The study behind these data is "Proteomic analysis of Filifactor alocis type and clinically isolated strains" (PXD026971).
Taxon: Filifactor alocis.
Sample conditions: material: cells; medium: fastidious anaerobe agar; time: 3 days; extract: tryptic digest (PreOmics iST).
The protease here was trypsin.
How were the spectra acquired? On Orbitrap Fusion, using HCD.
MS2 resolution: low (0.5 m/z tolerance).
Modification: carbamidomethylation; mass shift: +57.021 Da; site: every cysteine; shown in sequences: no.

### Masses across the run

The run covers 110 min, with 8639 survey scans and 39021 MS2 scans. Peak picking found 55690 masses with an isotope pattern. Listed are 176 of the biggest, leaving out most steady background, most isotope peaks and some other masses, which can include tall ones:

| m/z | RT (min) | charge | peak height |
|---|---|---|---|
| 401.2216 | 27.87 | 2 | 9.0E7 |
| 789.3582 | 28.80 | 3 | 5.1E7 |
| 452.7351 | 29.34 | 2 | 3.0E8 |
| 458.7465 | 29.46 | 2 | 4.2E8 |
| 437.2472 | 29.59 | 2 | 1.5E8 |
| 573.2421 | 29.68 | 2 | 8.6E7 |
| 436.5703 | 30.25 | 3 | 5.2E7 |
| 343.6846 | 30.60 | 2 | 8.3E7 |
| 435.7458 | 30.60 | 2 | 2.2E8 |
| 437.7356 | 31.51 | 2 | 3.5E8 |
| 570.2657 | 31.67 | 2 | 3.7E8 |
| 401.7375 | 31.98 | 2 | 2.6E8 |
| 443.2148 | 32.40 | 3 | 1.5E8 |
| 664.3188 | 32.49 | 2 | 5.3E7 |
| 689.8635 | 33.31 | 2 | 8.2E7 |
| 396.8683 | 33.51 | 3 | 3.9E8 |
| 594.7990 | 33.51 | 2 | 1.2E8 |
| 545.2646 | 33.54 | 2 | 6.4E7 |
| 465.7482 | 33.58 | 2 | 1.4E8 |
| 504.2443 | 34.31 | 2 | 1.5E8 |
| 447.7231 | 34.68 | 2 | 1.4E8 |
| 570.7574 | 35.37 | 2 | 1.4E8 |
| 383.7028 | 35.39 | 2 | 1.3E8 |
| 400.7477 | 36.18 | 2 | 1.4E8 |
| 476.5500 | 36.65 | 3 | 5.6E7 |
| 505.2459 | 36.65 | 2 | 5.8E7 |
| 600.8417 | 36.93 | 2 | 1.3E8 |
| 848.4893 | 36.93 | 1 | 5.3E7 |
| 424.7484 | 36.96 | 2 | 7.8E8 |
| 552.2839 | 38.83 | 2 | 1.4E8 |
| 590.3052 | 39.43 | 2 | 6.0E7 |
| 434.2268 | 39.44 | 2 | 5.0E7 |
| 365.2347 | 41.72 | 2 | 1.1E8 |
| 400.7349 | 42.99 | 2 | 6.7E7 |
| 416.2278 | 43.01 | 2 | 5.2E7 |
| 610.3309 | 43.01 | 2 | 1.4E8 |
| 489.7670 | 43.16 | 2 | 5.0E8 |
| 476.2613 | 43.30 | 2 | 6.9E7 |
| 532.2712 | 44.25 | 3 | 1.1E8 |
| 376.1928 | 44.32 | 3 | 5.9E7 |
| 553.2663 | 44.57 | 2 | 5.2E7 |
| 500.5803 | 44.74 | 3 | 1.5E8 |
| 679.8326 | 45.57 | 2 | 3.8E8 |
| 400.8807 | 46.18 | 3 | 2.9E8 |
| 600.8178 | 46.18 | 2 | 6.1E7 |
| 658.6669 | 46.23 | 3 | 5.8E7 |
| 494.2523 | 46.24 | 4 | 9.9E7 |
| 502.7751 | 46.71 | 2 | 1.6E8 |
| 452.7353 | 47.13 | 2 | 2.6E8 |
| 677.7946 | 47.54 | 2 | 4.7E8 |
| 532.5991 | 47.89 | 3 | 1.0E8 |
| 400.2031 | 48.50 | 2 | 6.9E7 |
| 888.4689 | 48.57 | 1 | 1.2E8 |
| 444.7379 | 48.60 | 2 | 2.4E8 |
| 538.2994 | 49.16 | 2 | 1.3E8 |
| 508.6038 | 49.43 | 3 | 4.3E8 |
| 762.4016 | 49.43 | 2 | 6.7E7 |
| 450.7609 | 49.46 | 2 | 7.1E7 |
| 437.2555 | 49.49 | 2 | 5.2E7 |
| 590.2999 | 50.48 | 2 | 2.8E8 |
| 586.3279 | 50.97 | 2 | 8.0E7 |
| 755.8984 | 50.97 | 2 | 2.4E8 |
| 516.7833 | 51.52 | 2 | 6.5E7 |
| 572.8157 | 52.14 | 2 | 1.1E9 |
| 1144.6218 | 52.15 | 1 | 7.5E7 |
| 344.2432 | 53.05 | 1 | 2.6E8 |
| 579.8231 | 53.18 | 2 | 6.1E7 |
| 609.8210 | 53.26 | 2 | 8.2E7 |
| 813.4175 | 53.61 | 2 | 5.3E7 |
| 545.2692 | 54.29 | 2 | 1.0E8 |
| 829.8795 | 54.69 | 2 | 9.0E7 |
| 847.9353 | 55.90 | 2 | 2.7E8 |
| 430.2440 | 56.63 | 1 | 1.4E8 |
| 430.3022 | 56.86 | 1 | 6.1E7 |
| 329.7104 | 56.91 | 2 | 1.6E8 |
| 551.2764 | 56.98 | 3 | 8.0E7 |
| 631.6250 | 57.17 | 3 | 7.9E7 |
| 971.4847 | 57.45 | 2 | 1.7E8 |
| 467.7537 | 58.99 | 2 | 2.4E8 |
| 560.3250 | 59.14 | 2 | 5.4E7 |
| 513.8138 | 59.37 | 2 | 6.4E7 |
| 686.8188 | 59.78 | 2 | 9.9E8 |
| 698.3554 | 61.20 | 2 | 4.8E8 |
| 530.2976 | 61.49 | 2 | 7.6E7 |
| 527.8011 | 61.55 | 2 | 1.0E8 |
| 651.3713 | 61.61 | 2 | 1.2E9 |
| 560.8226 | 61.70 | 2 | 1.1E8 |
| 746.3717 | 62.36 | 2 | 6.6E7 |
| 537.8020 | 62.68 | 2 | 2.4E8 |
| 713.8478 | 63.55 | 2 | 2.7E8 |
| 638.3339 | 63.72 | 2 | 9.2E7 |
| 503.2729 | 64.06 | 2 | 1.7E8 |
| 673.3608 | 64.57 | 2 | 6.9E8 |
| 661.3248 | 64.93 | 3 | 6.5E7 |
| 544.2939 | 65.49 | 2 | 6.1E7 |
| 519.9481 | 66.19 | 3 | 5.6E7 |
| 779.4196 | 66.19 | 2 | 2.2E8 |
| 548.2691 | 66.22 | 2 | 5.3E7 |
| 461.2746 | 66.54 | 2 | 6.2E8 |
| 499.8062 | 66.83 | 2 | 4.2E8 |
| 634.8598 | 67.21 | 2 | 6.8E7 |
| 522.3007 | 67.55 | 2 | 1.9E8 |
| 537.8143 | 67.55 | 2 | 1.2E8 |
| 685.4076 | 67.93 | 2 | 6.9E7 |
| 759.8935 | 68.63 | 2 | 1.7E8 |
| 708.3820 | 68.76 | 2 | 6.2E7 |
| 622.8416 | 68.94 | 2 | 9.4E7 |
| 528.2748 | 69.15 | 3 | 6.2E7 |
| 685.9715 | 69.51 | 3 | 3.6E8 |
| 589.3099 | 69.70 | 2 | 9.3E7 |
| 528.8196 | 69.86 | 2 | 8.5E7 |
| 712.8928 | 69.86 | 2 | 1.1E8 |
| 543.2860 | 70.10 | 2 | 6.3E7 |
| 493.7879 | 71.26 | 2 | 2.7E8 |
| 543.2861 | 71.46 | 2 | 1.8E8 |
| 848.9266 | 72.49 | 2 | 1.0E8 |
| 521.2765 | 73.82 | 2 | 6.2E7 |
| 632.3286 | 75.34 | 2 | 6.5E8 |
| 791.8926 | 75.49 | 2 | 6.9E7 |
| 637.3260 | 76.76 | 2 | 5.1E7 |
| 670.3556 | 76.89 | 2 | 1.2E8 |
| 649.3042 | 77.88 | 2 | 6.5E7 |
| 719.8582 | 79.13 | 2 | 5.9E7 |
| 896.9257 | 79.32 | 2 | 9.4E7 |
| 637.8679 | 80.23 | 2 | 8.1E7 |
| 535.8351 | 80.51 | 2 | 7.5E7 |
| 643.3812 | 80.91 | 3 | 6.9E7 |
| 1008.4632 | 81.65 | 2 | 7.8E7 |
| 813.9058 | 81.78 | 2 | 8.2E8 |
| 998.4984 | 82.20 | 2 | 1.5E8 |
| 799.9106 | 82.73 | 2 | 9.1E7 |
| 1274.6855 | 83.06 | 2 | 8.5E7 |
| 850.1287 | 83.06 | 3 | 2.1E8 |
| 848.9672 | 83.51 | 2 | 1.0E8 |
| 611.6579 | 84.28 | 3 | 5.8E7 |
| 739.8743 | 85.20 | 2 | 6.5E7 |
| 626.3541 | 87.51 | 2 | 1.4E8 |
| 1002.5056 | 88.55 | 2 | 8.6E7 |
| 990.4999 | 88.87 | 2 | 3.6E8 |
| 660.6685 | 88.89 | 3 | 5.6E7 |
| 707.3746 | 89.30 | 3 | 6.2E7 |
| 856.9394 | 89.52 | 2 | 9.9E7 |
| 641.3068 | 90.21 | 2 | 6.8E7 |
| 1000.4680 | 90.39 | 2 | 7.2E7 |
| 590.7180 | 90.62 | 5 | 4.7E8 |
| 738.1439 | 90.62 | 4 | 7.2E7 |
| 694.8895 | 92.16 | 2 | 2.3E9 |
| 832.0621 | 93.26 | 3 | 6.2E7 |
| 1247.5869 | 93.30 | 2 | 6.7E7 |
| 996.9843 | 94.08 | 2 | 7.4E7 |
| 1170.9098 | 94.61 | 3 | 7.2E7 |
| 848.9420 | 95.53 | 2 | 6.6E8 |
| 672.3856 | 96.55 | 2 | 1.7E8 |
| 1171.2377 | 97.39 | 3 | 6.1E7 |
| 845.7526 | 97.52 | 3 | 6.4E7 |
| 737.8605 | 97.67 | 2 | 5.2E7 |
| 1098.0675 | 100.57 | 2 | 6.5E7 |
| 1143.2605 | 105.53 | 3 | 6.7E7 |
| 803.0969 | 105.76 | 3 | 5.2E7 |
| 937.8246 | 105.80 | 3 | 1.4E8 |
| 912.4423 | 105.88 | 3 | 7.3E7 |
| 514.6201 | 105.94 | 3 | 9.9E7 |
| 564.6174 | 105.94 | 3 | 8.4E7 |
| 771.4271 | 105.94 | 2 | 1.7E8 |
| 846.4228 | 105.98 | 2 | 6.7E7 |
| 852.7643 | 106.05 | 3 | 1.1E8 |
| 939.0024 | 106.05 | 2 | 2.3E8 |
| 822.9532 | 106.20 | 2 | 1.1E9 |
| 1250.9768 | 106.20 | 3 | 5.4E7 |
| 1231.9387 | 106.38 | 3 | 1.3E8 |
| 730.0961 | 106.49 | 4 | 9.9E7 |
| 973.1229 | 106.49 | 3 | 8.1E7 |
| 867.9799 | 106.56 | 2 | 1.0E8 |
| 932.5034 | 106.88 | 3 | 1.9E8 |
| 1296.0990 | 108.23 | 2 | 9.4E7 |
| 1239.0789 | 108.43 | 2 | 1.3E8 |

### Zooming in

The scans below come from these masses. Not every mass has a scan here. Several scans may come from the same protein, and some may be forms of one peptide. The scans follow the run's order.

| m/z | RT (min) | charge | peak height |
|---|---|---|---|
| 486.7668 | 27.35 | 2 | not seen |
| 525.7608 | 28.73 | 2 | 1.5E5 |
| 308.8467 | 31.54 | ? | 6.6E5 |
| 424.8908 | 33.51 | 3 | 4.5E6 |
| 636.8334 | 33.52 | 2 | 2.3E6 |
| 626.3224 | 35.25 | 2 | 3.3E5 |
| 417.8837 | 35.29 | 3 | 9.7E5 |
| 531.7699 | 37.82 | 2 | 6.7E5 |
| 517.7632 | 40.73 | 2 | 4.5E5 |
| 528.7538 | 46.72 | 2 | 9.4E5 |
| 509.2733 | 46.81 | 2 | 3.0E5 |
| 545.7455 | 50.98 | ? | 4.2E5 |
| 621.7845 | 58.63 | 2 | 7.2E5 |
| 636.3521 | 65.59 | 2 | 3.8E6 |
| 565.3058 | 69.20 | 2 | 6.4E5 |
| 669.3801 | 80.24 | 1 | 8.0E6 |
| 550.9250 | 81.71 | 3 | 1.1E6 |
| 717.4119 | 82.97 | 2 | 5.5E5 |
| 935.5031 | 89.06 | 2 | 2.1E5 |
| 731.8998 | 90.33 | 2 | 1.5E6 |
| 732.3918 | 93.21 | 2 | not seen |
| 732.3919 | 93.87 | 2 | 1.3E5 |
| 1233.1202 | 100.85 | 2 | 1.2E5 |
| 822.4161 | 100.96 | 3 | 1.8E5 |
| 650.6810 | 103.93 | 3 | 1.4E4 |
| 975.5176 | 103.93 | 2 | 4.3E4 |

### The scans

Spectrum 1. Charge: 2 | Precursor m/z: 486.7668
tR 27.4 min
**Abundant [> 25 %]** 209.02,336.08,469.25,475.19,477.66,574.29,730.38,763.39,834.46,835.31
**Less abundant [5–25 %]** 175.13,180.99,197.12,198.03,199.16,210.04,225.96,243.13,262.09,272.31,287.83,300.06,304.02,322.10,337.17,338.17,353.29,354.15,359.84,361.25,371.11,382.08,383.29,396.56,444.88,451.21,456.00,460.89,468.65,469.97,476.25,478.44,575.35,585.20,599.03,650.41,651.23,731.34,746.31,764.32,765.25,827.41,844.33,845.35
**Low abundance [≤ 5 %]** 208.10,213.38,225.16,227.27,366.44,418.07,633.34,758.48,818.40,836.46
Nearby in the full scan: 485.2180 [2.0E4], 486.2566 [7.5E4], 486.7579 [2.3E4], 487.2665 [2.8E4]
Peak assignments:
y(1)+ +R: 175.13
y(2)+ +S: 262.09
y(3)+ +V: 361.25
y(4)+ +N: 475.19
y(5)+ +V: 574.29
y(5)++: 287.83
y(7)+ +GV: 730.38
y(8)+ +N: 844.33
b(2)+ +QN: 243.13
b(3)+ +G: 300.06
y(8)-NH3+: 827.41
b(2)-H2O+: 225.16
b(2)-NH3+: 225.96
b(4)-NH3+: 382.08
p-H2O++: 477.66
y(4)+ 13C: 476.25
y(5)+ 13C: 575.35
y(7)+ 13C: 731.34
Peptide matches:
#1 QNGVVNVSR [99%]

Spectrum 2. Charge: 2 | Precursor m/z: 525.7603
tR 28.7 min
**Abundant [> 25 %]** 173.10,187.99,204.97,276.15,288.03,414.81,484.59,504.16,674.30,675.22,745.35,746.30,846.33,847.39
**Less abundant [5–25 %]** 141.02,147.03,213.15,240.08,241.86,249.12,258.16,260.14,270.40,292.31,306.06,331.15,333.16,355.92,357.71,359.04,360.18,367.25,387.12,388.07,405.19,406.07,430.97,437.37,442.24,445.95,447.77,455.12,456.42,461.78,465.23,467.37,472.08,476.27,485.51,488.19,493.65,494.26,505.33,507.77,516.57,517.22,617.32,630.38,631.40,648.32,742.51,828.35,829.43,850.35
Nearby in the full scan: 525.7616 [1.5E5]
Peak assignments:
y(1)+ +K: 147.03
y(2)+ +E: 276.15
y(3)+ +E: 405.19
y(4)+ +V: 504.16
y(5)+ +I: 617.32
y(6)+ +G: 674.30
y(7)+ +A: 745.35
y(8)+ +T: 846.33
b(2)+ +GM(+15.99): 204.97
b(3)+ +T: 306.06
y(3)-H2O+: 387.12
y(8)-H2O+: 828.35
b(3)-H2O+: 288.03
b(4)-H2O+: 359.04
p-H2O++: 516.57
y(3)+ 13C: 406.07
y(4)+ 13C: 505.33
y(6)+ 13C: 675.22
y(7)+ 13C: 746.30
y(8)-H2O+ 13C: 829.43
y(8)+ 13C: 847.39
Peptide matches:
#1 GM(+15.99)TAGIVEEK [99%]

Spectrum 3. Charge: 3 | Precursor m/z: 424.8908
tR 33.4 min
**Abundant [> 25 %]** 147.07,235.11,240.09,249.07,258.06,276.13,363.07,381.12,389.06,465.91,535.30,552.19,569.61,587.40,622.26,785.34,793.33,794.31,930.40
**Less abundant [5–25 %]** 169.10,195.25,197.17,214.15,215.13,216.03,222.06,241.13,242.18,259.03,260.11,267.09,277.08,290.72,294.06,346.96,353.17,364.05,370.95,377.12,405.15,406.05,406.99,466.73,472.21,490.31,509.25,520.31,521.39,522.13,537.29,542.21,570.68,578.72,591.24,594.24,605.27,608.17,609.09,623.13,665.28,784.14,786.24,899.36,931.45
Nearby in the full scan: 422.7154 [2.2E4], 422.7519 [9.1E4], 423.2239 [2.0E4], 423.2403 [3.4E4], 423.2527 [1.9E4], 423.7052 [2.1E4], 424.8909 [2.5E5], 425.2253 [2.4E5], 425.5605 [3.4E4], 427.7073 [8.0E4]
Peak assignments:
y(1)+ +K: 147.07
y(2)+ +E: 276.13
y(3)+ +I: 389.06
y(3)++: 195.25
y(4)+ +Y: 552.19
y(5)+ +I: 665.28
y(7)+ +GA: 793.33
y(8)+ +H: 930.40
y(8)++: 465.91
y(10)++ +NE: 587.40
b(6)+: 608.17
y(2)-H2O+: 258.06
b(9)-H2O++: 490.31
y(7)+ 13C: 794.31
y(8)+ 13C: 931.45
Peptide matches:
#1 VNEHGAIYIEK [99%]

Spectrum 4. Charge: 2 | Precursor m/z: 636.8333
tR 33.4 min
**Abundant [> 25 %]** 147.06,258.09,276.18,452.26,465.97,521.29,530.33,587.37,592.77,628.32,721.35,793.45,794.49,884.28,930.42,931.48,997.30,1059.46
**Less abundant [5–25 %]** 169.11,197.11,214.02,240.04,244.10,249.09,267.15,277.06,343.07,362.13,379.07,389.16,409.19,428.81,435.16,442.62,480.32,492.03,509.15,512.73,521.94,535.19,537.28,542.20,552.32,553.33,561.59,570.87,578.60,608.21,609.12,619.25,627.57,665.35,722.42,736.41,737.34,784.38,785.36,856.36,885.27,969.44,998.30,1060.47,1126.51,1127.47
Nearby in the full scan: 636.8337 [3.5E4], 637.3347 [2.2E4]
Same neutral mass as scan 3, at another charge and at about the same time. Recurring here: that scan's y(2)+, y(3)+, y(4)+, y(5)+, y(7)+, y(8)+, y(8)++ and y(10)++.
Peak assignments:
y(1)+ +K: 147.06
y(2)+ +E: 276.18
y(3)+ +I: 389.16
y(4)+ +Y: 552.32
y(5)+ +I: 665.35
y(6)+ +A: 736.41
y(7)+ +G: 793.45
y(8)+ +H: 930.42
y(8)++: 465.97
y(9)+ +E: 1059.46
y(9)++: 530.33
y(10)++ +N: 587.37
b(2)+ +VN: 214.02
b(3)+ +E: 343.07
b(5)+ +HG: 537.28
b(6)+ +A: 608.21
b(7)+ +I: 721.35
b(8)+ +Y: 884.28
b(8)++: 442.62
b(9)+ +I: 997.30
b(10)+ +E: 1126.51
y(2)-H2O+: 258.09
y(4)-NH3+: 535.19
b(2)-NH3+: 197.11
a(5)+: 509.15
a(8)+: 856.36
a(9)+: 969.44
b(6)+ 13C: 609.12
b(7)+ 13C: 722.42
y(7)+ 13C: 794.49
b(8)+ 13C: 885.27
y(8)+ 13C: 931.48
b(9)+ 13C: 998.30
y(9)+ 13C: 1060.47
Peptide matches:
#1 VNEHGAIYIEK [99%]

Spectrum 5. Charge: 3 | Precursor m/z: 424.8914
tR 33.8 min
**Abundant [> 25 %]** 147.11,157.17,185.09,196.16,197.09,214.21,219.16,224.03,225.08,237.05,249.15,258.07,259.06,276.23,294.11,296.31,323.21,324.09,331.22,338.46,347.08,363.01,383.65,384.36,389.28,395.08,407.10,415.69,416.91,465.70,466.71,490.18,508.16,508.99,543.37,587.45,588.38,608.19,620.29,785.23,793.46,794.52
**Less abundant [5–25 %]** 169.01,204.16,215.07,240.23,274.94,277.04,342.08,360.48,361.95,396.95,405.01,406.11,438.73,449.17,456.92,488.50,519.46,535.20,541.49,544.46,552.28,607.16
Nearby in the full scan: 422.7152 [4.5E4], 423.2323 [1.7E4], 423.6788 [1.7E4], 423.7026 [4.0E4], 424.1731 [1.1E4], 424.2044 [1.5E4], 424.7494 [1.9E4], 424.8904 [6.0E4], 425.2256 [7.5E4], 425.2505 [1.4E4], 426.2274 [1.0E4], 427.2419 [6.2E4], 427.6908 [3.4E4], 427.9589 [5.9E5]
Same neutral mass as scan 4, in a different charge state and at about the same time. The peaks in common include scan 4's b(6)+, y(1)+, y(2)+, y(3)+, y(4)+, y(7)+, y(8)++ and y(10)++.
Peak assignments:
y(1)+ +K: 147.11
y(2)+ +E: 276.23
y(3)+ +I: 389.28
y(4)+ +Y: 552.28
y(7)+ +GAI: 793.46
y(8)++ +H: 465.70
y(10)++ +NE: 587.45
b(2)+ +VN: 214.21
b(6)+: 608.19
y(4)-NH3+: 535.20
y(8)-H2O++: 456.92
Peptide matches:
#1 VNEHGAIYIEK [99%]

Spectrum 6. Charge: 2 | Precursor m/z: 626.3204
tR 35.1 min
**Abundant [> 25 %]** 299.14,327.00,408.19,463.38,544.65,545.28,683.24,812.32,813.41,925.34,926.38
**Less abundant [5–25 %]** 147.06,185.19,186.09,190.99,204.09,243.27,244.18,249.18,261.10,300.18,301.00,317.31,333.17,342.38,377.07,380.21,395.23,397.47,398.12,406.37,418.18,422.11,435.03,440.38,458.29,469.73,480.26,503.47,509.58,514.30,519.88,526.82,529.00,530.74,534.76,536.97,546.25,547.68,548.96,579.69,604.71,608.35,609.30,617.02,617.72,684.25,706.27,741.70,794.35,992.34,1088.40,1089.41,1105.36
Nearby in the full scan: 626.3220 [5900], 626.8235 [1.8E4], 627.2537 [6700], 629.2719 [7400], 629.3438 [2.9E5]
Peak assignments:
y(1)+ +K: 147.06
y(4)+ +TGL: 418.18
y(5)+ +Q: 546.25
y(6)+ +H: 683.24
y(6)++: 342.38
y(7)+ +E: 812.32
y(8)+ +I: 925.34
y(8)++: 463.38
y(9)++ +Y: 544.65
b(2)+ +YY: 327.00
b(5)+ +IEH: 706.27
b(8)+ +QTG: 992.34
b(9)+ +L: 1105.36
y(6)-H2O++: 333.17
y(7)-H2O+: 794.35
b(3)-H2O+: 422.11
a(2)+ or y(3)-H2O+: 299.14
y(9)+ or b(9)-NH3+: 1088.40
y(6)+ 13C: 684.25
y(7)+ 13C: 813.41
y(8)+ 13C: 926.38
Peptide matches:
#1 YYIEHQTGLK [99%]

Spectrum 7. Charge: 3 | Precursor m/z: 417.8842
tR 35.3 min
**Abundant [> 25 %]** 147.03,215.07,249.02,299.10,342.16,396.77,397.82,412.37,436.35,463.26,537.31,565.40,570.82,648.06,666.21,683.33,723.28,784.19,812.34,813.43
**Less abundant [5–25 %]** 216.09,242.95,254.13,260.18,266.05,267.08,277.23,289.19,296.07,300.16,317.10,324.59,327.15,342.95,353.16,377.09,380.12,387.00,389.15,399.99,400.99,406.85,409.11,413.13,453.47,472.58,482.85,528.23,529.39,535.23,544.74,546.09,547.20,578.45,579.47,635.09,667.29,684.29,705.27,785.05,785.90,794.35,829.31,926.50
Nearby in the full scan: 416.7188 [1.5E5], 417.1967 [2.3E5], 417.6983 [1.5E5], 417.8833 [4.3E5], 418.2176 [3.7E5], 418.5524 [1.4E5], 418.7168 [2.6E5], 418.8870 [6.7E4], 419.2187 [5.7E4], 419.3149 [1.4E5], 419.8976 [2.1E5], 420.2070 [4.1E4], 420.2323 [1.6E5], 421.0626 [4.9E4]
Same neutral mass as scan 6, in a different charge state and at about the same time. Recurring here: scan 6's b(2)+, y(1)+, y(5)+, y(6)+, y(6)++, y(7)+ and y(8)++.
Peak assignments:
y(1)+ +K: 147.03
y(2)+ +L: 260.18
y(3)+ +G: 317.10
y(5)+ +QT: 546.09
y(6)+ +H: 683.33
y(6)++: 342.16
y(7)+ +E: 812.34
y(7)++: 406.85
y(8)++ +I: 463.26
b(2)+ +YY: 327.15
a(2)+ or y(3)-H2O+: 299.10
y(6)+ 13C: 684.29
y(7)+ 13C: 813.43
Peptide matches:
#1 YYIEHQTGLK [99%]

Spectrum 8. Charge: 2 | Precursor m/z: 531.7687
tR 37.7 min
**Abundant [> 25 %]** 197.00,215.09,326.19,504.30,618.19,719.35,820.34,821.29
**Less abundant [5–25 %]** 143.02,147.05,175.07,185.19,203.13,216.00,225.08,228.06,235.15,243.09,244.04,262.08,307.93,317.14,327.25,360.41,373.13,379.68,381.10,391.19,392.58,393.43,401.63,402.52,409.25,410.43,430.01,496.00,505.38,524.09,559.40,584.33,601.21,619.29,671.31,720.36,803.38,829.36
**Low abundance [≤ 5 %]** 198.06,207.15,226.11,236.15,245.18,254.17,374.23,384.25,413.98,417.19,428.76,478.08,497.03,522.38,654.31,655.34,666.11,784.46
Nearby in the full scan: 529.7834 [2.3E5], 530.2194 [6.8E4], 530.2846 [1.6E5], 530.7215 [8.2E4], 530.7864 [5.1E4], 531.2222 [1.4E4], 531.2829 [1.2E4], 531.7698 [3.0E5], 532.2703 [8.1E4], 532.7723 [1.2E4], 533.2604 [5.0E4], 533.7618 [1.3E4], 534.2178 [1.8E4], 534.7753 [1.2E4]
Peak assignments:
y(1)+ +K: 147.05
y(2)+ +D: 262.08
y(3)+ +E: 391.19
y(4)+ +L: 504.30
y(5)+ +N: 618.19
y(6)+ +T: 719.35
y(7)+ +T: 820.34
b(2)+ +EI: 243.09
y(3)-H2O+: 373.13
y(5)-NH3+: 601.21
y(7)-NH3+: 803.38
b(2)-H2O+: 225.08
b(3)-H2O+: 326.19
b(6)-H2O+: 654.31
b(6)-NH3+: 655.34
a(2)+: 215.09
a(4)+: 417.19
y(5)+ 13C: 619.29
y(6)+ 13C: 720.36
y(7)+ 13C: 821.29
Peptide matches:
#1 EITTNLEDK [99%]

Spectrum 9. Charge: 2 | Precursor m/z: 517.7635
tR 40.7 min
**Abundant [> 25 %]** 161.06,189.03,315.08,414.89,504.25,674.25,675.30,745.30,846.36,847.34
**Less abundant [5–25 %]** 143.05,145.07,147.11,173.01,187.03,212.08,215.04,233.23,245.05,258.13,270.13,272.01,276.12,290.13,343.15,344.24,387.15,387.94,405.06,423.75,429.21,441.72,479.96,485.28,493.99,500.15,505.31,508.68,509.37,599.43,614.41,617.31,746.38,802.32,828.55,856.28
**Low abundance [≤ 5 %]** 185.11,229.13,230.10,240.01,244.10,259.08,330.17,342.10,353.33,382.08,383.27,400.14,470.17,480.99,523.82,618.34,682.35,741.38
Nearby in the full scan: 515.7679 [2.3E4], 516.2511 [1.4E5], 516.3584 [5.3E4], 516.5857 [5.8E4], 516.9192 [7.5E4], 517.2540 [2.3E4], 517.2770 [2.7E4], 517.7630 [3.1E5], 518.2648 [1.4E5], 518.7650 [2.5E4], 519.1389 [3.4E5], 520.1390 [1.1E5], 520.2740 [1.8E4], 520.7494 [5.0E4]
Compared with scan 2, this peptide measures about 15.99 Da lighter. Recurring here: that scan's y(1)+, y(2)+, y(3)+, y(4)+, y(5)+, y(6)+, y(7)+ and y(8)+. Shifted by that mass: that scan's b(2)+ to 189.03, b(3)+ to 290.13.
Peak assignments:
y(1)+ +K: 147.11
y(2)+ +E: 276.12
y(3)+ +E: 405.06
y(4)+ +V: 504.25
y(5)+ +I: 617.31
y(6)+ +G: 674.25
y(7)+ +A: 745.30
y(8)+ +T: 846.36
y(8)++: 423.75
b(2)+ +GM: 189.03
b(3)+ +T: 290.13
y(2)-H2O+: 258.13
y(3)-H2O+: 387.15
b(3)-H2O+: 272.01
b(4)-H2O+: 343.15
b(5)-H2O+: 400.14
b(8)-H2O+: 741.38
a(2)+: 161.06
p-H2O++: 508.68
y(4)+ 13C: 505.31
y(5)+ 13C: 618.34
y(6)+ 13C: 675.30
y(7)+ 13C: 746.38
y(8)+ 13C: 847.34
Peptide matches:
#1 GMTAGIVEEK [99%]

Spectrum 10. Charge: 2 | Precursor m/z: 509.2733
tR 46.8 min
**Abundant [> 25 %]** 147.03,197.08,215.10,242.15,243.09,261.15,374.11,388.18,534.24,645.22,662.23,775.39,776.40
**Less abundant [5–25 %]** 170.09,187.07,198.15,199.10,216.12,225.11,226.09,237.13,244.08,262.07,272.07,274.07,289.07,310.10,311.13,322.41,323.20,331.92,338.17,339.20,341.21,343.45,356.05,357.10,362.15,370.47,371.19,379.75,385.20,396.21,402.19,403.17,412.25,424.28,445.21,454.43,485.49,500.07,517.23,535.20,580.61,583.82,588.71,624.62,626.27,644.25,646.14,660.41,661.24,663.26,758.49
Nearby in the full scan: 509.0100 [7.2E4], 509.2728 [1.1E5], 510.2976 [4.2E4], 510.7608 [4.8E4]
Peak assignments:
y(1)+ +K: 147.03
y(2)+ +N: 261.15
y(3)+ +I: 374.11
y(4)+ +C: 534.24
y(5)+ +Q: 662.23
y(6)+ +L: 775.39
y(6)++: 388.18
b(2)+ +EL: 243.09
b(5)+ +LQC: 644.25
y(4)-NH3+: 517.23
y(5)-NH3+: 645.22
b(2)-H2O+: 225.11
b(3)-H2O+: 338.17
b(5)-H2O+: 626.27
a(2)+: 215.10
y(4)+ 13C: 535.20
y(5)-NH3+ 13C: 646.14
y(5)+ 13C: 663.26
y(6)+ 13C: 776.40
Peptide matches:
#1 ELLQCINK [99%]

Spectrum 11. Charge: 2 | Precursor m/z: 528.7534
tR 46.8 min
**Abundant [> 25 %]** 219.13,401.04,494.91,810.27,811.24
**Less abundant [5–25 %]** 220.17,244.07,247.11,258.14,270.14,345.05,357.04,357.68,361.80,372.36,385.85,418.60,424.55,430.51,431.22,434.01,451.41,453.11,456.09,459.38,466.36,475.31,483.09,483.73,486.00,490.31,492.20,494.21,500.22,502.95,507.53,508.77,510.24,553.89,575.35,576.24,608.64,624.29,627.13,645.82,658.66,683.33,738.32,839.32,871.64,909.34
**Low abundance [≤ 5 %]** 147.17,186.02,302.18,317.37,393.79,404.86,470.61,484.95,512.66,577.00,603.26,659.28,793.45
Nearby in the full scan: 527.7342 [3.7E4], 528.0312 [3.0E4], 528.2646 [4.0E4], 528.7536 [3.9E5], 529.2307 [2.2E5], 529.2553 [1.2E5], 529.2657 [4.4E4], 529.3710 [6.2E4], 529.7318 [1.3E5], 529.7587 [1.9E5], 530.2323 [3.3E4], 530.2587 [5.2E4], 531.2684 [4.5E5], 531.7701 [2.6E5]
Peak assignments:
y(1)+ +K: 147.17
y(5)+: 624.29
y(7)+ +GE: 810.27
y(8)+ +V: 909.34
b(2)+ +FV: 247.11
y(2)-NH3+: 258.14
y(4)-NH3+: 492.20
a(2)+: 219.13
y(7)+ 13C: 811.24
Peptide matches:
#1 FVGEDFSQK [70%]
#2 something unlisted [30%]

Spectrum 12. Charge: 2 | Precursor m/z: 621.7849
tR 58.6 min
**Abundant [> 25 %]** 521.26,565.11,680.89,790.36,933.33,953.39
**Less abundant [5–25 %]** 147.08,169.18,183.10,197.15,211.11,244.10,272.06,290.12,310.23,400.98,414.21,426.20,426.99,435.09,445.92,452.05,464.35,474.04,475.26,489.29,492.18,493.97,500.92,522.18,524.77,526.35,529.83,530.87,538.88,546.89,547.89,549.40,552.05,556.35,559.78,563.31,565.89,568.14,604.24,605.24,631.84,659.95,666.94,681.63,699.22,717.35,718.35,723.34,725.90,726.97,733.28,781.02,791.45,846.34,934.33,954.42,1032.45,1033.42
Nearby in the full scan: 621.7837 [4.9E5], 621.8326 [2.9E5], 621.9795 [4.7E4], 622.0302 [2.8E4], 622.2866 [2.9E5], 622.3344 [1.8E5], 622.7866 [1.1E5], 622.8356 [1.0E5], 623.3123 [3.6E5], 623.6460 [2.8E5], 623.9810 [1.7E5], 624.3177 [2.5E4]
Peak assignments:
y(4)+: 464.35
y(5)+ +G: 521.26
y(7)+ +LV: 733.28
y(8)+ +G: 790.36
y(9)+ +Y: 953.39
b(2)+ +EC: 290.12
y(2)-H2O+: 244.10
b(2)-H2O+: 272.06
b(3)-H2O+: 435.09
b(4)-H2O+: 492.18
y(5)+ 13C: 522.18
y(8)+ 13C: 791.45
y(9)+ 13C: 954.42
Peptide matches:
#1 ECYGLVGMASR [99%]

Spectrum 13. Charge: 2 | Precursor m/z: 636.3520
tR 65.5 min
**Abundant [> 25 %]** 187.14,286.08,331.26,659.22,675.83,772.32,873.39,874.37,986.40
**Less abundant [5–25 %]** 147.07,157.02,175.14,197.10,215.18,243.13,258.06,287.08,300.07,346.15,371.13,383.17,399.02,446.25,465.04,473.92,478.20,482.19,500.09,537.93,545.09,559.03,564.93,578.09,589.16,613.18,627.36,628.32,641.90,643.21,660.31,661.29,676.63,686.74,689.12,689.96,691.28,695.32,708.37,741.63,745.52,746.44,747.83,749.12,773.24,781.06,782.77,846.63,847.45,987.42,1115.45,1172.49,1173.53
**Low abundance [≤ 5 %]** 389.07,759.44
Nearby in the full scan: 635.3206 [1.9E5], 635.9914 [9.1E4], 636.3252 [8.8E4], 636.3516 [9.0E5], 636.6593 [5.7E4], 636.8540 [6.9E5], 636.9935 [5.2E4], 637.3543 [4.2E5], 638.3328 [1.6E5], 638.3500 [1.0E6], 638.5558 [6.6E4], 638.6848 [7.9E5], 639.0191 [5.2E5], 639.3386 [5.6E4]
Peak assignments:
y(1)+ +R: 175.14
y(3)+ +GV: 331.26
y(4)+ +D: 446.25
y(5)+ +V: 545.09
y(6)+ +N: 659.22
y(7)+ +I: 772.32
y(8)+ +T: 873.39
y(9)+ +I: 986.40
y(10)+ +E: 1115.45
y(11)+ +G: 1172.49
b(2)+ +VG: 157.02
b(3)+ +E: 286.08
b(4)+ +I: 399.02
b(5)+ +T: 500.09
b(6)+ +I: 613.18
b(5)-H2O+: 482.19
a(3)+: 258.06
a(4)+: 371.13
p-H2O++: 627.36
y(6)+ 13C: 660.31
y(7)+ 13C: 773.24
y(8)+ 13C: 874.37
y(9)+ 13C: 987.42
Peptide matches:
#1 VGEITINVDGVR [99%]

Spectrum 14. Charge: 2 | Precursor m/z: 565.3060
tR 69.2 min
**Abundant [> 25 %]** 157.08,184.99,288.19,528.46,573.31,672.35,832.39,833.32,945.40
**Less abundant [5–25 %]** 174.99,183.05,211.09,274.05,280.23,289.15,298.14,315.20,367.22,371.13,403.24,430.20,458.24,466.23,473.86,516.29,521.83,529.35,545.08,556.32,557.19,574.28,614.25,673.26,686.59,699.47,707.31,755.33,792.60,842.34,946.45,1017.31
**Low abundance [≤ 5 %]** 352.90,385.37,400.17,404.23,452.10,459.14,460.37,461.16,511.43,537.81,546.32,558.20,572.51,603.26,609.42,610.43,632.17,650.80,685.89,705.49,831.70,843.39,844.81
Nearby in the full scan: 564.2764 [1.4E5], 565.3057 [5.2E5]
Peak assignments:
y(1)+ +R: 174.99
y(2)+ +L: 288.19
y(3)+ +D: 403.24
y(4)+ +I: 516.29
y(5)+ +G: 573.31
y(6)+ +V: 672.35
y(7)+ +C: 832.39
y(8)+ +L: 945.40
y(9)++ +P: 521.83
b(2)+ +SP: 184.99
b(3)+ +L: 298.14
b(4)+ +C: 458.24
b(6)+ +VG: 614.25
b(8)+ +ID: 842.34
b(3)-H2O+: 280.23
a(4)+: 430.20
a(2)+ or y(1)-H2O+: 157.08
b(4)+ 13C: 459.14
y(5)+ 13C: 574.28
y(6)+ 13C: 673.26
y(7)+ 13C: 833.32
b(8)+ 13C: 843.39
y(8)+ 13C: 946.45
Peptide matches:
#1 SPLCVGIDLR [99%]

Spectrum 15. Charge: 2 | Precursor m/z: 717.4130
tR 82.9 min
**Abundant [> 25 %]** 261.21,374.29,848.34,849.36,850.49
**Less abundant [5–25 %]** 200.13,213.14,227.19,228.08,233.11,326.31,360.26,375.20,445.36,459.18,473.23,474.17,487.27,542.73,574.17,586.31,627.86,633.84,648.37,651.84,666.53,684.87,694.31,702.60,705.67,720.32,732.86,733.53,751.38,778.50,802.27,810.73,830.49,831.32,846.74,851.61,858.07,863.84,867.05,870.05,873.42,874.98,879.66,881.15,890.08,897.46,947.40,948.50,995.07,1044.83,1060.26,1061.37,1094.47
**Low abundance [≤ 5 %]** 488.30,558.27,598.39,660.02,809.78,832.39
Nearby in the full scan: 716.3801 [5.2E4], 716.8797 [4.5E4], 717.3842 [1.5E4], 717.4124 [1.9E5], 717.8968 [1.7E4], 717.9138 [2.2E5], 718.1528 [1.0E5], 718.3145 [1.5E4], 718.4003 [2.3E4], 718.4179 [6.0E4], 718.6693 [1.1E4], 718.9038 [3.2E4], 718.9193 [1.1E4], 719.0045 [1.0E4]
Peak assignments:
y(5)+: 474.17
y(7)+ +YG: 694.31
y(8)+ +G: 751.38
y(9)+ +P: 848.34
y(10)+ +V: 947.40
b(2)+ +LF: 261.21
b(3)+ +L: 374.29
b(4)+ +L: 487.27
b(5)+ +V: 586.31
y(2)-H2O+: 200.13
y(9)-NH3+: 831.32
a(2)+: 233.11
a(4)+: 459.18
a(5)+: 558.27
b(4)+ 13C: 488.30
y(9)+ 13C: 849.36
y(10)+ 13C: 948.50
Peptide matches:
#1 LFLLVPGYGAQGAK [99%]

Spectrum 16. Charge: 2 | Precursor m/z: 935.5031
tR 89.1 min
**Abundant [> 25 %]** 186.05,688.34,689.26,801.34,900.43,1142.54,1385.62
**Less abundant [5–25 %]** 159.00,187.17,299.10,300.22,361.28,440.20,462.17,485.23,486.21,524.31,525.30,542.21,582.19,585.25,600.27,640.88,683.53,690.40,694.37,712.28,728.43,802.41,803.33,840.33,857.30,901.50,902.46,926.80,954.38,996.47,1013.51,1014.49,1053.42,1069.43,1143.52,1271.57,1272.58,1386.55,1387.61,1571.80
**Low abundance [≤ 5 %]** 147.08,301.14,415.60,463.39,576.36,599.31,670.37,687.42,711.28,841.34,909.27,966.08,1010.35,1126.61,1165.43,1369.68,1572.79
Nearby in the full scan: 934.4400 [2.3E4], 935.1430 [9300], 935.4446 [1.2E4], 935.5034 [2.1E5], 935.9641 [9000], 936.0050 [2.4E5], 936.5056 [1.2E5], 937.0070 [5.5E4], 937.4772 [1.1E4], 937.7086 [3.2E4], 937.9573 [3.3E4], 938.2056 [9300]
Peak assignments:
y(1)+ +K: 147.08
y(3)+ +TL: 361.28
y(4)+ +T: 462.17
y(6)+ +PE: 688.34
y(7)+ +I: 801.34
y(8)+ +V: 900.43
y(9)+ +I: 1013.51
y(10)+ +E: 1142.54
y(11)+ +E: 1271.57
y(12)+ +N: 1385.62
y(13)+ +W: 1571.80
b(2)+ +AN: 186.05
b(3)+ +L: 299.10
b(4)+ +W: 485.23
b(5)+ +N: 599.31
b(7)+ +EE: 857.30
b(9)+ +IV: 1069.43
y(6)-H2O+: 670.37
y(9)-NH3+: 996.47
b(5)-NH3+: 582.19
b(6)-NH3+: 711.28
b(7)-NH3+: 840.33
b(10)-NH3+: 1165.43
Imm-W: 159.00
y(6)+ 13C: 689.26
y(7)+ 13C: 802.41
b(7)-NH3+ 13C: 841.34
y(8)+ 13C: 901.50
y(9)+ 13C: 1014.49
y(10)+ 13C: 1143.52
y(11)+ 13C: 1272.58
y(12)+ 13C: 1386.55
y(13)+ 13C: 1572.79
Peptide matches:
#1 ANLWNEEIVIPETTLK [99%]

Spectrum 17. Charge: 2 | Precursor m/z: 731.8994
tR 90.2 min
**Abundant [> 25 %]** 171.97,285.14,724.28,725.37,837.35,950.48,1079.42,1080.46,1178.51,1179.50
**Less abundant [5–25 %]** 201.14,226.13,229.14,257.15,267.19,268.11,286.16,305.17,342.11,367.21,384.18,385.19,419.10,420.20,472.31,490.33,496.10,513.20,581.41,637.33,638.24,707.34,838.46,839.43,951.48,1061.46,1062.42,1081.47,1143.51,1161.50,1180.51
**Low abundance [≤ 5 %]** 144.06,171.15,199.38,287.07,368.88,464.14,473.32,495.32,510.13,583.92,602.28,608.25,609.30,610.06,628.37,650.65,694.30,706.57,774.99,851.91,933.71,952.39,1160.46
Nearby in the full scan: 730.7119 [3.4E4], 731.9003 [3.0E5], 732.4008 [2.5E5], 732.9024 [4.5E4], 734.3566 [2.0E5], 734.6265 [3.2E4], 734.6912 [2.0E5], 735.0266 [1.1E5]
Peak assignments:
y(3)+ +GTK: 305.17
y(4)+ +N: 419.10
y(5)+ +A: 490.33
y(6)+ +F: 637.33
y(7)+ +S: 724.28
y(8)+ +L: 837.35
y(9)+ +L: 950.48
y(10)+ +E: 1079.42
y(11)+ +V: 1178.51
b(2)+ +NG: 171.97
b(3)+ +I: 285.14
b(4)+ +V: 384.18
b(5)+ +E: 513.20
y(7)-NH3+: 707.34
y(10)-H2O+: 1061.46
y(10)-NH3+: 1062.42
y(11)-H2O+: 1160.46
y(11)-NH3+: 1161.50
b(3)-H2O+: 267.19
b(3)-NH3+: 268.11
b(4)-NH3+: 367.21
b(5)-H2O+: 495.32
b(5)-NH3+: 496.10
b(6)-H2O+: 608.25
b(6)-NH3+: 609.30
a(2)+: 144.06
a(3)+: 257.15
b(4)+ 13C: 385.19
y(4)+ 13C: 420.20
y(6)+ 13C: 638.24
y(7)+ 13C: 725.37
y(8)+ 13C: 838.46
y(9)+ 13C: 951.48
y(10)+ 13C: 1080.46
Peptide matches:
#1 NGIVELLSFANGTK [99%]

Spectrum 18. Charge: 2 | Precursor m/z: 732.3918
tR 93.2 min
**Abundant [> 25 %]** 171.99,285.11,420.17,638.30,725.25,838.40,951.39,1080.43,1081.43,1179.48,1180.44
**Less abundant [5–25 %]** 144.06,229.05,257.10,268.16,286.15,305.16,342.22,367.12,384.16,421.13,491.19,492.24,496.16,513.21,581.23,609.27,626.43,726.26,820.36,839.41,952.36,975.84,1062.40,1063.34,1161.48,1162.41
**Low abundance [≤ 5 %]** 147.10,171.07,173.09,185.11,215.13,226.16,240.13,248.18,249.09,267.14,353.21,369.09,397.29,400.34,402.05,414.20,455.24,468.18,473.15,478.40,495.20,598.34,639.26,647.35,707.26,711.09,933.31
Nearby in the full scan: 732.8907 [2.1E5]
Against scan 17, this peptide measures about 0.98 Da heavier. Shared peaks include scan 17's b(2)+, b(3)+, b(4)+, b(5)+ and y(3)+.
Peak assignments:
y(1)+ +K: 147.10
y(2)+ +T: 248.18
y(3)+ +G: 305.16
y(4)+ +N(+0.98): 420.17
y(5)+ +A: 491.19
y(6)+ +F: 638.30
y(7)+ +S: 725.25
y(8)+ +L: 838.40
y(9)+ +L: 951.39
y(10)+ +E: 1080.43
y(11)+ +V: 1179.48
b(2)+ +NG: 171.99
b(3)+ +I: 285.11
b(4)+ +V: 384.16
b(5)+ +E: 513.21
b(6)+ +L: 626.43
y(4)-H2O+: 402.05
y(5)-H2O+: 473.15
y(7)-H2O+: 707.26
y(8)-H2O+: 820.36
y(10)-H2O+: 1062.40
y(11)-H2O+: 1161.48
b(3)-H2O+: 267.14
b(3)-NH3+: 268.16
b(4)-NH3+: 367.12
b(5)-H2O+: 495.20
b(5)-NH3+: 496.16
b(6)-NH3+: 609.27
a(2)+: 144.06
a(3)+: 257.10
a(6)+: 598.34
y(4)+ 13C: 421.13
y(5)+ 13C: 492.24
y(6)+ 13C: 639.26
y(7)+ 13C: 726.26
y(8)+ 13C: 839.41
y(9)+ 13C: 952.36
y(10)-H2O+ 13C: 1063.34
y(10)+ 13C: 1081.43
y(11)-H2O+ 13C: 1162.41
y(11)+ 13C: 1180.44
Peptide matches:
#1 NGIVELLSFAN(+0.98)GTK [98%]

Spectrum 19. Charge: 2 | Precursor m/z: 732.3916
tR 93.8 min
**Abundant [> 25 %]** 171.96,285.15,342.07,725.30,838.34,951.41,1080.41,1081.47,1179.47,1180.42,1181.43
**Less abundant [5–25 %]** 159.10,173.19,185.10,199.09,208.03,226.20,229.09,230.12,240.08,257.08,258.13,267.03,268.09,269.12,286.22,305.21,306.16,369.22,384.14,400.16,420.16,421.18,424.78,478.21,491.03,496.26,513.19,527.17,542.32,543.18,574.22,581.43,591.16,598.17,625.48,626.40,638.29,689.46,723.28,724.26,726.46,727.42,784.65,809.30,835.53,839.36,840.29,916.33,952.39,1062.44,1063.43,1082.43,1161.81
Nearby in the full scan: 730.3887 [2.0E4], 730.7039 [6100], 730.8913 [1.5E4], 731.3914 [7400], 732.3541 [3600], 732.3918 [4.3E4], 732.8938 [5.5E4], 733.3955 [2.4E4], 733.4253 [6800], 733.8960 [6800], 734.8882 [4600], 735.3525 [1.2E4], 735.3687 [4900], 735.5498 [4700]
Same precursor as scan 18. Shared peaks include that scan's y(4)+, y(5)+, y(6)+, y(7)+, y(8)+, y(9)+, y(10)+ and y(11)+.
Peak assignments:
y(3)+ +GTK: 305.21
y(4)+ +N(+0.98): 420.16
y(5)+ +A: 491.03
y(6)+ +F: 638.29
y(7)+ +S: 725.30
y(8)+ +L: 838.34
y(9)+ +L: 951.41
y(10)+ +E: 1080.41
y(11)+ +V: 1179.47
b(2)+ +NG: 171.96
b(3)+ +I: 285.15
b(4)+ +V: 384.14
b(5)+ +E: 513.19
b(6)+ +L: 626.40
y(10)-H2O+: 1062.44
b(3)-H2O+: 267.03
b(5)-NH3+: 496.26
b(8)-NH3+: 809.30
a(3)+: 257.08
a(6)+: 598.17
p-H2O++: 723.28
y(7)+ 13C: 726.46
y(8)+ 13C: 839.36
y(9)+ 13C: 952.39
y(10)+ 13C: 1081.47
Peptide matches:
#1 NGIVELLSFAN(+0.98)GTK [95%]

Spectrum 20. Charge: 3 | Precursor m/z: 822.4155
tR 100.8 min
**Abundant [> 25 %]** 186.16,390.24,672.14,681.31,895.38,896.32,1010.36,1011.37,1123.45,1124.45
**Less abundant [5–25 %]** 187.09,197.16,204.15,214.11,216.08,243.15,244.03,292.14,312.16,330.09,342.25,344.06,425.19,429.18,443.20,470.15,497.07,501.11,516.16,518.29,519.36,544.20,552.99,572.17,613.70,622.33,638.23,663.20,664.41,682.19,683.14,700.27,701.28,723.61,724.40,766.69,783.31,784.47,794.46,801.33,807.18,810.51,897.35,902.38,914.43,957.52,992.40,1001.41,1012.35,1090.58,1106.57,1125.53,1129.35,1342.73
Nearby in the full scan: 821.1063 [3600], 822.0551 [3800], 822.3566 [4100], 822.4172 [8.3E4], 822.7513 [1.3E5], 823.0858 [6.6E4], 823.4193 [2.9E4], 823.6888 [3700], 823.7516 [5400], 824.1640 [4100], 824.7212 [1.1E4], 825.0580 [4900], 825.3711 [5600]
Peak assignments:
y(2)+ +GK: 204.15
y(3)+ +W: 390.24
y(4)+ +Q: 518.29
y(5)+ +Y: 681.31
y(6)+ +I: 794.46
y(7)+ +T: 895.38
y(8)+ +D: 1010.36
y(9)+ +L: 1123.45
b(2)+ +VN: 214.11
b(3)+ +Q: 342.25
b(4)+ +T: 443.20
b(5)+ +E: 572.17
b(6)+ +Q: 700.27
b(7)+ +T: 801.33
b(8)+ +L: 914.43
b(9)+ +S: 1001.41
b(11)++ +QN: 622.33
b(12)+ +V: 1342.73
b(12)++: 672.14
y(9)-NH3+: 1106.57
b(4)-H2O+: 425.19
b(7)-H2O+: 783.31
a(2)+ or y(2)-H2O+: 186.16
y(5)+ 13C: 682.19
y(8)+ 13C: 1011.37
y(9)+ 13C: 1124.45
Peptide matches:
#1 VNQTEQTLSQNVLDTIYQWGK [99%]

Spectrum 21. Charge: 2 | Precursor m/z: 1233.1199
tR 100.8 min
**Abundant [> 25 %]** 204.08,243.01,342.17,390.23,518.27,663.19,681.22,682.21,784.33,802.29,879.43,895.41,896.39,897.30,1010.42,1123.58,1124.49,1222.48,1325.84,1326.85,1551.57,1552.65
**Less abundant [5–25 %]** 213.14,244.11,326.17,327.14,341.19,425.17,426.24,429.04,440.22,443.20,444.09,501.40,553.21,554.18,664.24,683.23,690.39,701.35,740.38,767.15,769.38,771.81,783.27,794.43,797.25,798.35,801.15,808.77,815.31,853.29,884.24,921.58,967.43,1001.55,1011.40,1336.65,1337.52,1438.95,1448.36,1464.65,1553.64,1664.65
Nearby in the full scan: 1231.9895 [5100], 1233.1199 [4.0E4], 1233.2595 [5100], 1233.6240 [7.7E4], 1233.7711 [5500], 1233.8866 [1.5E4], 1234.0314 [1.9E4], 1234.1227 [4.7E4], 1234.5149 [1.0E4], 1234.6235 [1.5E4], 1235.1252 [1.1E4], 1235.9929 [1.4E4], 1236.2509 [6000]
Same neutral mass as scan 20, in a different charge state and at about the same time. Recurring here: scan 20's y(2)+, y(3)+, y(4)+, y(5)+, y(6)+, y(7)+, y(8)+ and y(9)+.
Peak assignments:
y(2)+ +GK: 204.08
y(3)+ +W: 390.23
y(4)+ +Q: 518.27
y(5)+ +Y: 681.22
y(6)+ +I: 794.43
y(7)+ +T: 895.41
y(8)+ +D: 1010.42
y(9)+ +L: 1123.58
y(10)+ +V: 1222.48
y(11)+ +N: 1336.65
y(12)+ +Q: 1464.65
y(13)+ +S: 1551.57
y(14)+ +L: 1664.65
b(3)+ +VNQ: 342.17
b(4)+ +T: 443.20
b(7)+ +EQT: 801.15
b(9)+ +LS: 1001.55
y(5)-H2O+: 663.19
b(4)-H2O+: 425.17
b(4)-NH3+: 426.24
b(7)-H2O+: 783.27
b(7)-NH3+: 784.33
b(8)-H2O+: 896.39
b(8)-NH3+: 897.30
b(14)-H2O+: 1552.65
y(5)-H2O+ 13C: 664.24
y(5)+ 13C: 682.21
y(8)+ 13C: 1011.40
y(9)+ 13C: 1124.49
b(14)-H2O+ 13C: 1553.64
Peptide matches:
#1 VNQTEQTLSQNVLDTIYQWGK [99%]

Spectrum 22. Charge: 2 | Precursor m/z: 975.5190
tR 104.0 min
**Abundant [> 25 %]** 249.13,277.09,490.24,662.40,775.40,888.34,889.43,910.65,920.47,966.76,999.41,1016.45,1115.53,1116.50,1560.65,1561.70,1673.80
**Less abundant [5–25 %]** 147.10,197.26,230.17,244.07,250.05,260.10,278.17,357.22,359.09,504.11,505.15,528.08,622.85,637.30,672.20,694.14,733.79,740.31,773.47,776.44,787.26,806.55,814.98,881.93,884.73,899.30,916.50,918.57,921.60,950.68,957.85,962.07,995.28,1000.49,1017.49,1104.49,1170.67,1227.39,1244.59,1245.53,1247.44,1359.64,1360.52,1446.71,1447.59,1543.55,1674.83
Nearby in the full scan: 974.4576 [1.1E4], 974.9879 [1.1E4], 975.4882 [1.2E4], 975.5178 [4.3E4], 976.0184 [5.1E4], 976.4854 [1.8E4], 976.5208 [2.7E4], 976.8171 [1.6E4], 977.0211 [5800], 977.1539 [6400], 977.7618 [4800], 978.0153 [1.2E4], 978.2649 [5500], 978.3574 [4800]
Peak assignments:
y(1)+ +K: 147.10
y(2)+ +L: 260.10
y(3)+ +V: 359.09
y(4)+ +M: 490.24
y(6)+ +GD: 662.40
y(7)+ +L: 775.40
y(8)+ +L: 888.34
y(9)+ +Q: 1016.45
y(10)+ +V: 1115.53
y(11)+ +E: 1244.59
y(11)++: 622.85
y(12)+ +D: 1359.64
y(13)+ +S: 1446.71
y(14)+ +N: 1560.65
y(15)+ +I: 1673.80
b(2)+ +YI: 277.09
b(4)+ +IN: 504.11
a(2)+: 249.13
p-H2O++: 966.76
y(7)+ 13C: 776.44
y(9)+ 13C: 1017.49
y(11)+ 13C: 1245.53
y(13)+ 13C: 1447.59
y(14)+ 13C: 1561.70
y(15)+ 13C: 1674.83
Peptide matches:
#1 YIINSDEVQLLGDMVLK [99%]

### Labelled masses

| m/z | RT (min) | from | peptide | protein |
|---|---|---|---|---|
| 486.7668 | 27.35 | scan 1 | QNGVVNVSR | pyrF |
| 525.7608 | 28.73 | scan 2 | GM(+15.99)TAGIVEEK | pyrF |
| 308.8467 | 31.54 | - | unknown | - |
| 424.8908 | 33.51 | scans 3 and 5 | VNEHGAIYIEK | Asp23/Gls24 family envelope stress response protein (D6GQ94) |
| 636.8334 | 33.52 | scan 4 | VNEHGAIYIEK | Asp23/Gls24 family envelope stress response protein (D6GQ94) |
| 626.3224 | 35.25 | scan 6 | YYIEHQTGLK | Asp23/Gls24 family envelope stress response protein (D6GQ94) |
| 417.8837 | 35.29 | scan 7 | YYIEHQTGLK | Asp23/Gls24 family envelope stress response protein (D6GQ94) |
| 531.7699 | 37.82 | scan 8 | EITTNLEDK | Nucleoid-associated protein (D6GR60) |
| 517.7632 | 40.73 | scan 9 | GMTAGIVEEK | pyrF |
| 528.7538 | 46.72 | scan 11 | FVGEDFSQK (uncertain) | Nucleoid-associated protein (D6GR60), if the peptide is right |
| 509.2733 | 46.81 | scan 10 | ELLQCINK | pyrF |
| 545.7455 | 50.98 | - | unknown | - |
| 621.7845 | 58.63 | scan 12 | ECYGLVGMASR | Asp23/Gls24 family envelope stress response protein (D6GQ94) |
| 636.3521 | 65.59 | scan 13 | VGEITINVDGVR | Asp23/Gls24 family envelope stress response protein (D6GQ94) |
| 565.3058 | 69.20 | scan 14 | SPLCVGIDLR | pyrF |
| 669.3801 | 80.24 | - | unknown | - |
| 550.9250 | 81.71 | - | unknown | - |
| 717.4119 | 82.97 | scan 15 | LFLLVPGYGAQGAK | pyrF |
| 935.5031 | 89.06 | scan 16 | ANLWNEEIVIPETTLK | Nucleoid-associated protein (D6GR60) |
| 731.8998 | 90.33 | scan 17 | NGIVELLSFANGTK | Asp23/Gls24 family envelope stress response protein (D6GQ94) |
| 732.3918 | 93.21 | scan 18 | NGIVELLSFAN(+0.98)GTK | Asp23/Gls24 family envelope stress response protein (D6GQ94) |
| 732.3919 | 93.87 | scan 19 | NGIVELLSFAN(+0.98)GTK | Asp23/Gls24 family envelope stress response protein (D6GQ94) |
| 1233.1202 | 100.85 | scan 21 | VNQTEQTLSQNVLDTIYQWGK | pyrF |
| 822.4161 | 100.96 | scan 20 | VNQTEQTLSQNVLDTIYQWGK | pyrF |
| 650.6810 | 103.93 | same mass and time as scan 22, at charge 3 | YIINSDEVQLLGDMVLK | Nucleoid-associated protein (D6GR60) |
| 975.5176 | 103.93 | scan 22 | YIINSDEVQLLGDMVLK | Nucleoid-associated protein (D6GR60) |

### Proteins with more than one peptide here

- Scans 1, 2, 9, 10, 14, 15, 20 and 21: 6 peptides of Orotidine-5'-phosphate decarboxylase (pyrF, D6GQ14). These scans cover residues 14-23, 165-185, 218-231, 243-261 and 277-284 of its 284 residues.
- Scans 3, 4, 5, 6, 7, 12, 13, 17, 18 and 19: 5 peptides of Asp23/Gls24 family envelope stress response protein (HMPREF0389_00869, D6GQ94). These scans cover residues 6-16, 29-39, 42-55 and 93-114 of its 117 residues.
- Scans 8, 16 and 22: 3 peptides of Nucleoid-associated protein (HMPREF0389_00064, D6GR60). These scans cover residues 180-196, 212-220 and 273-288 of its 340 residues. Scan 11 may belong here too.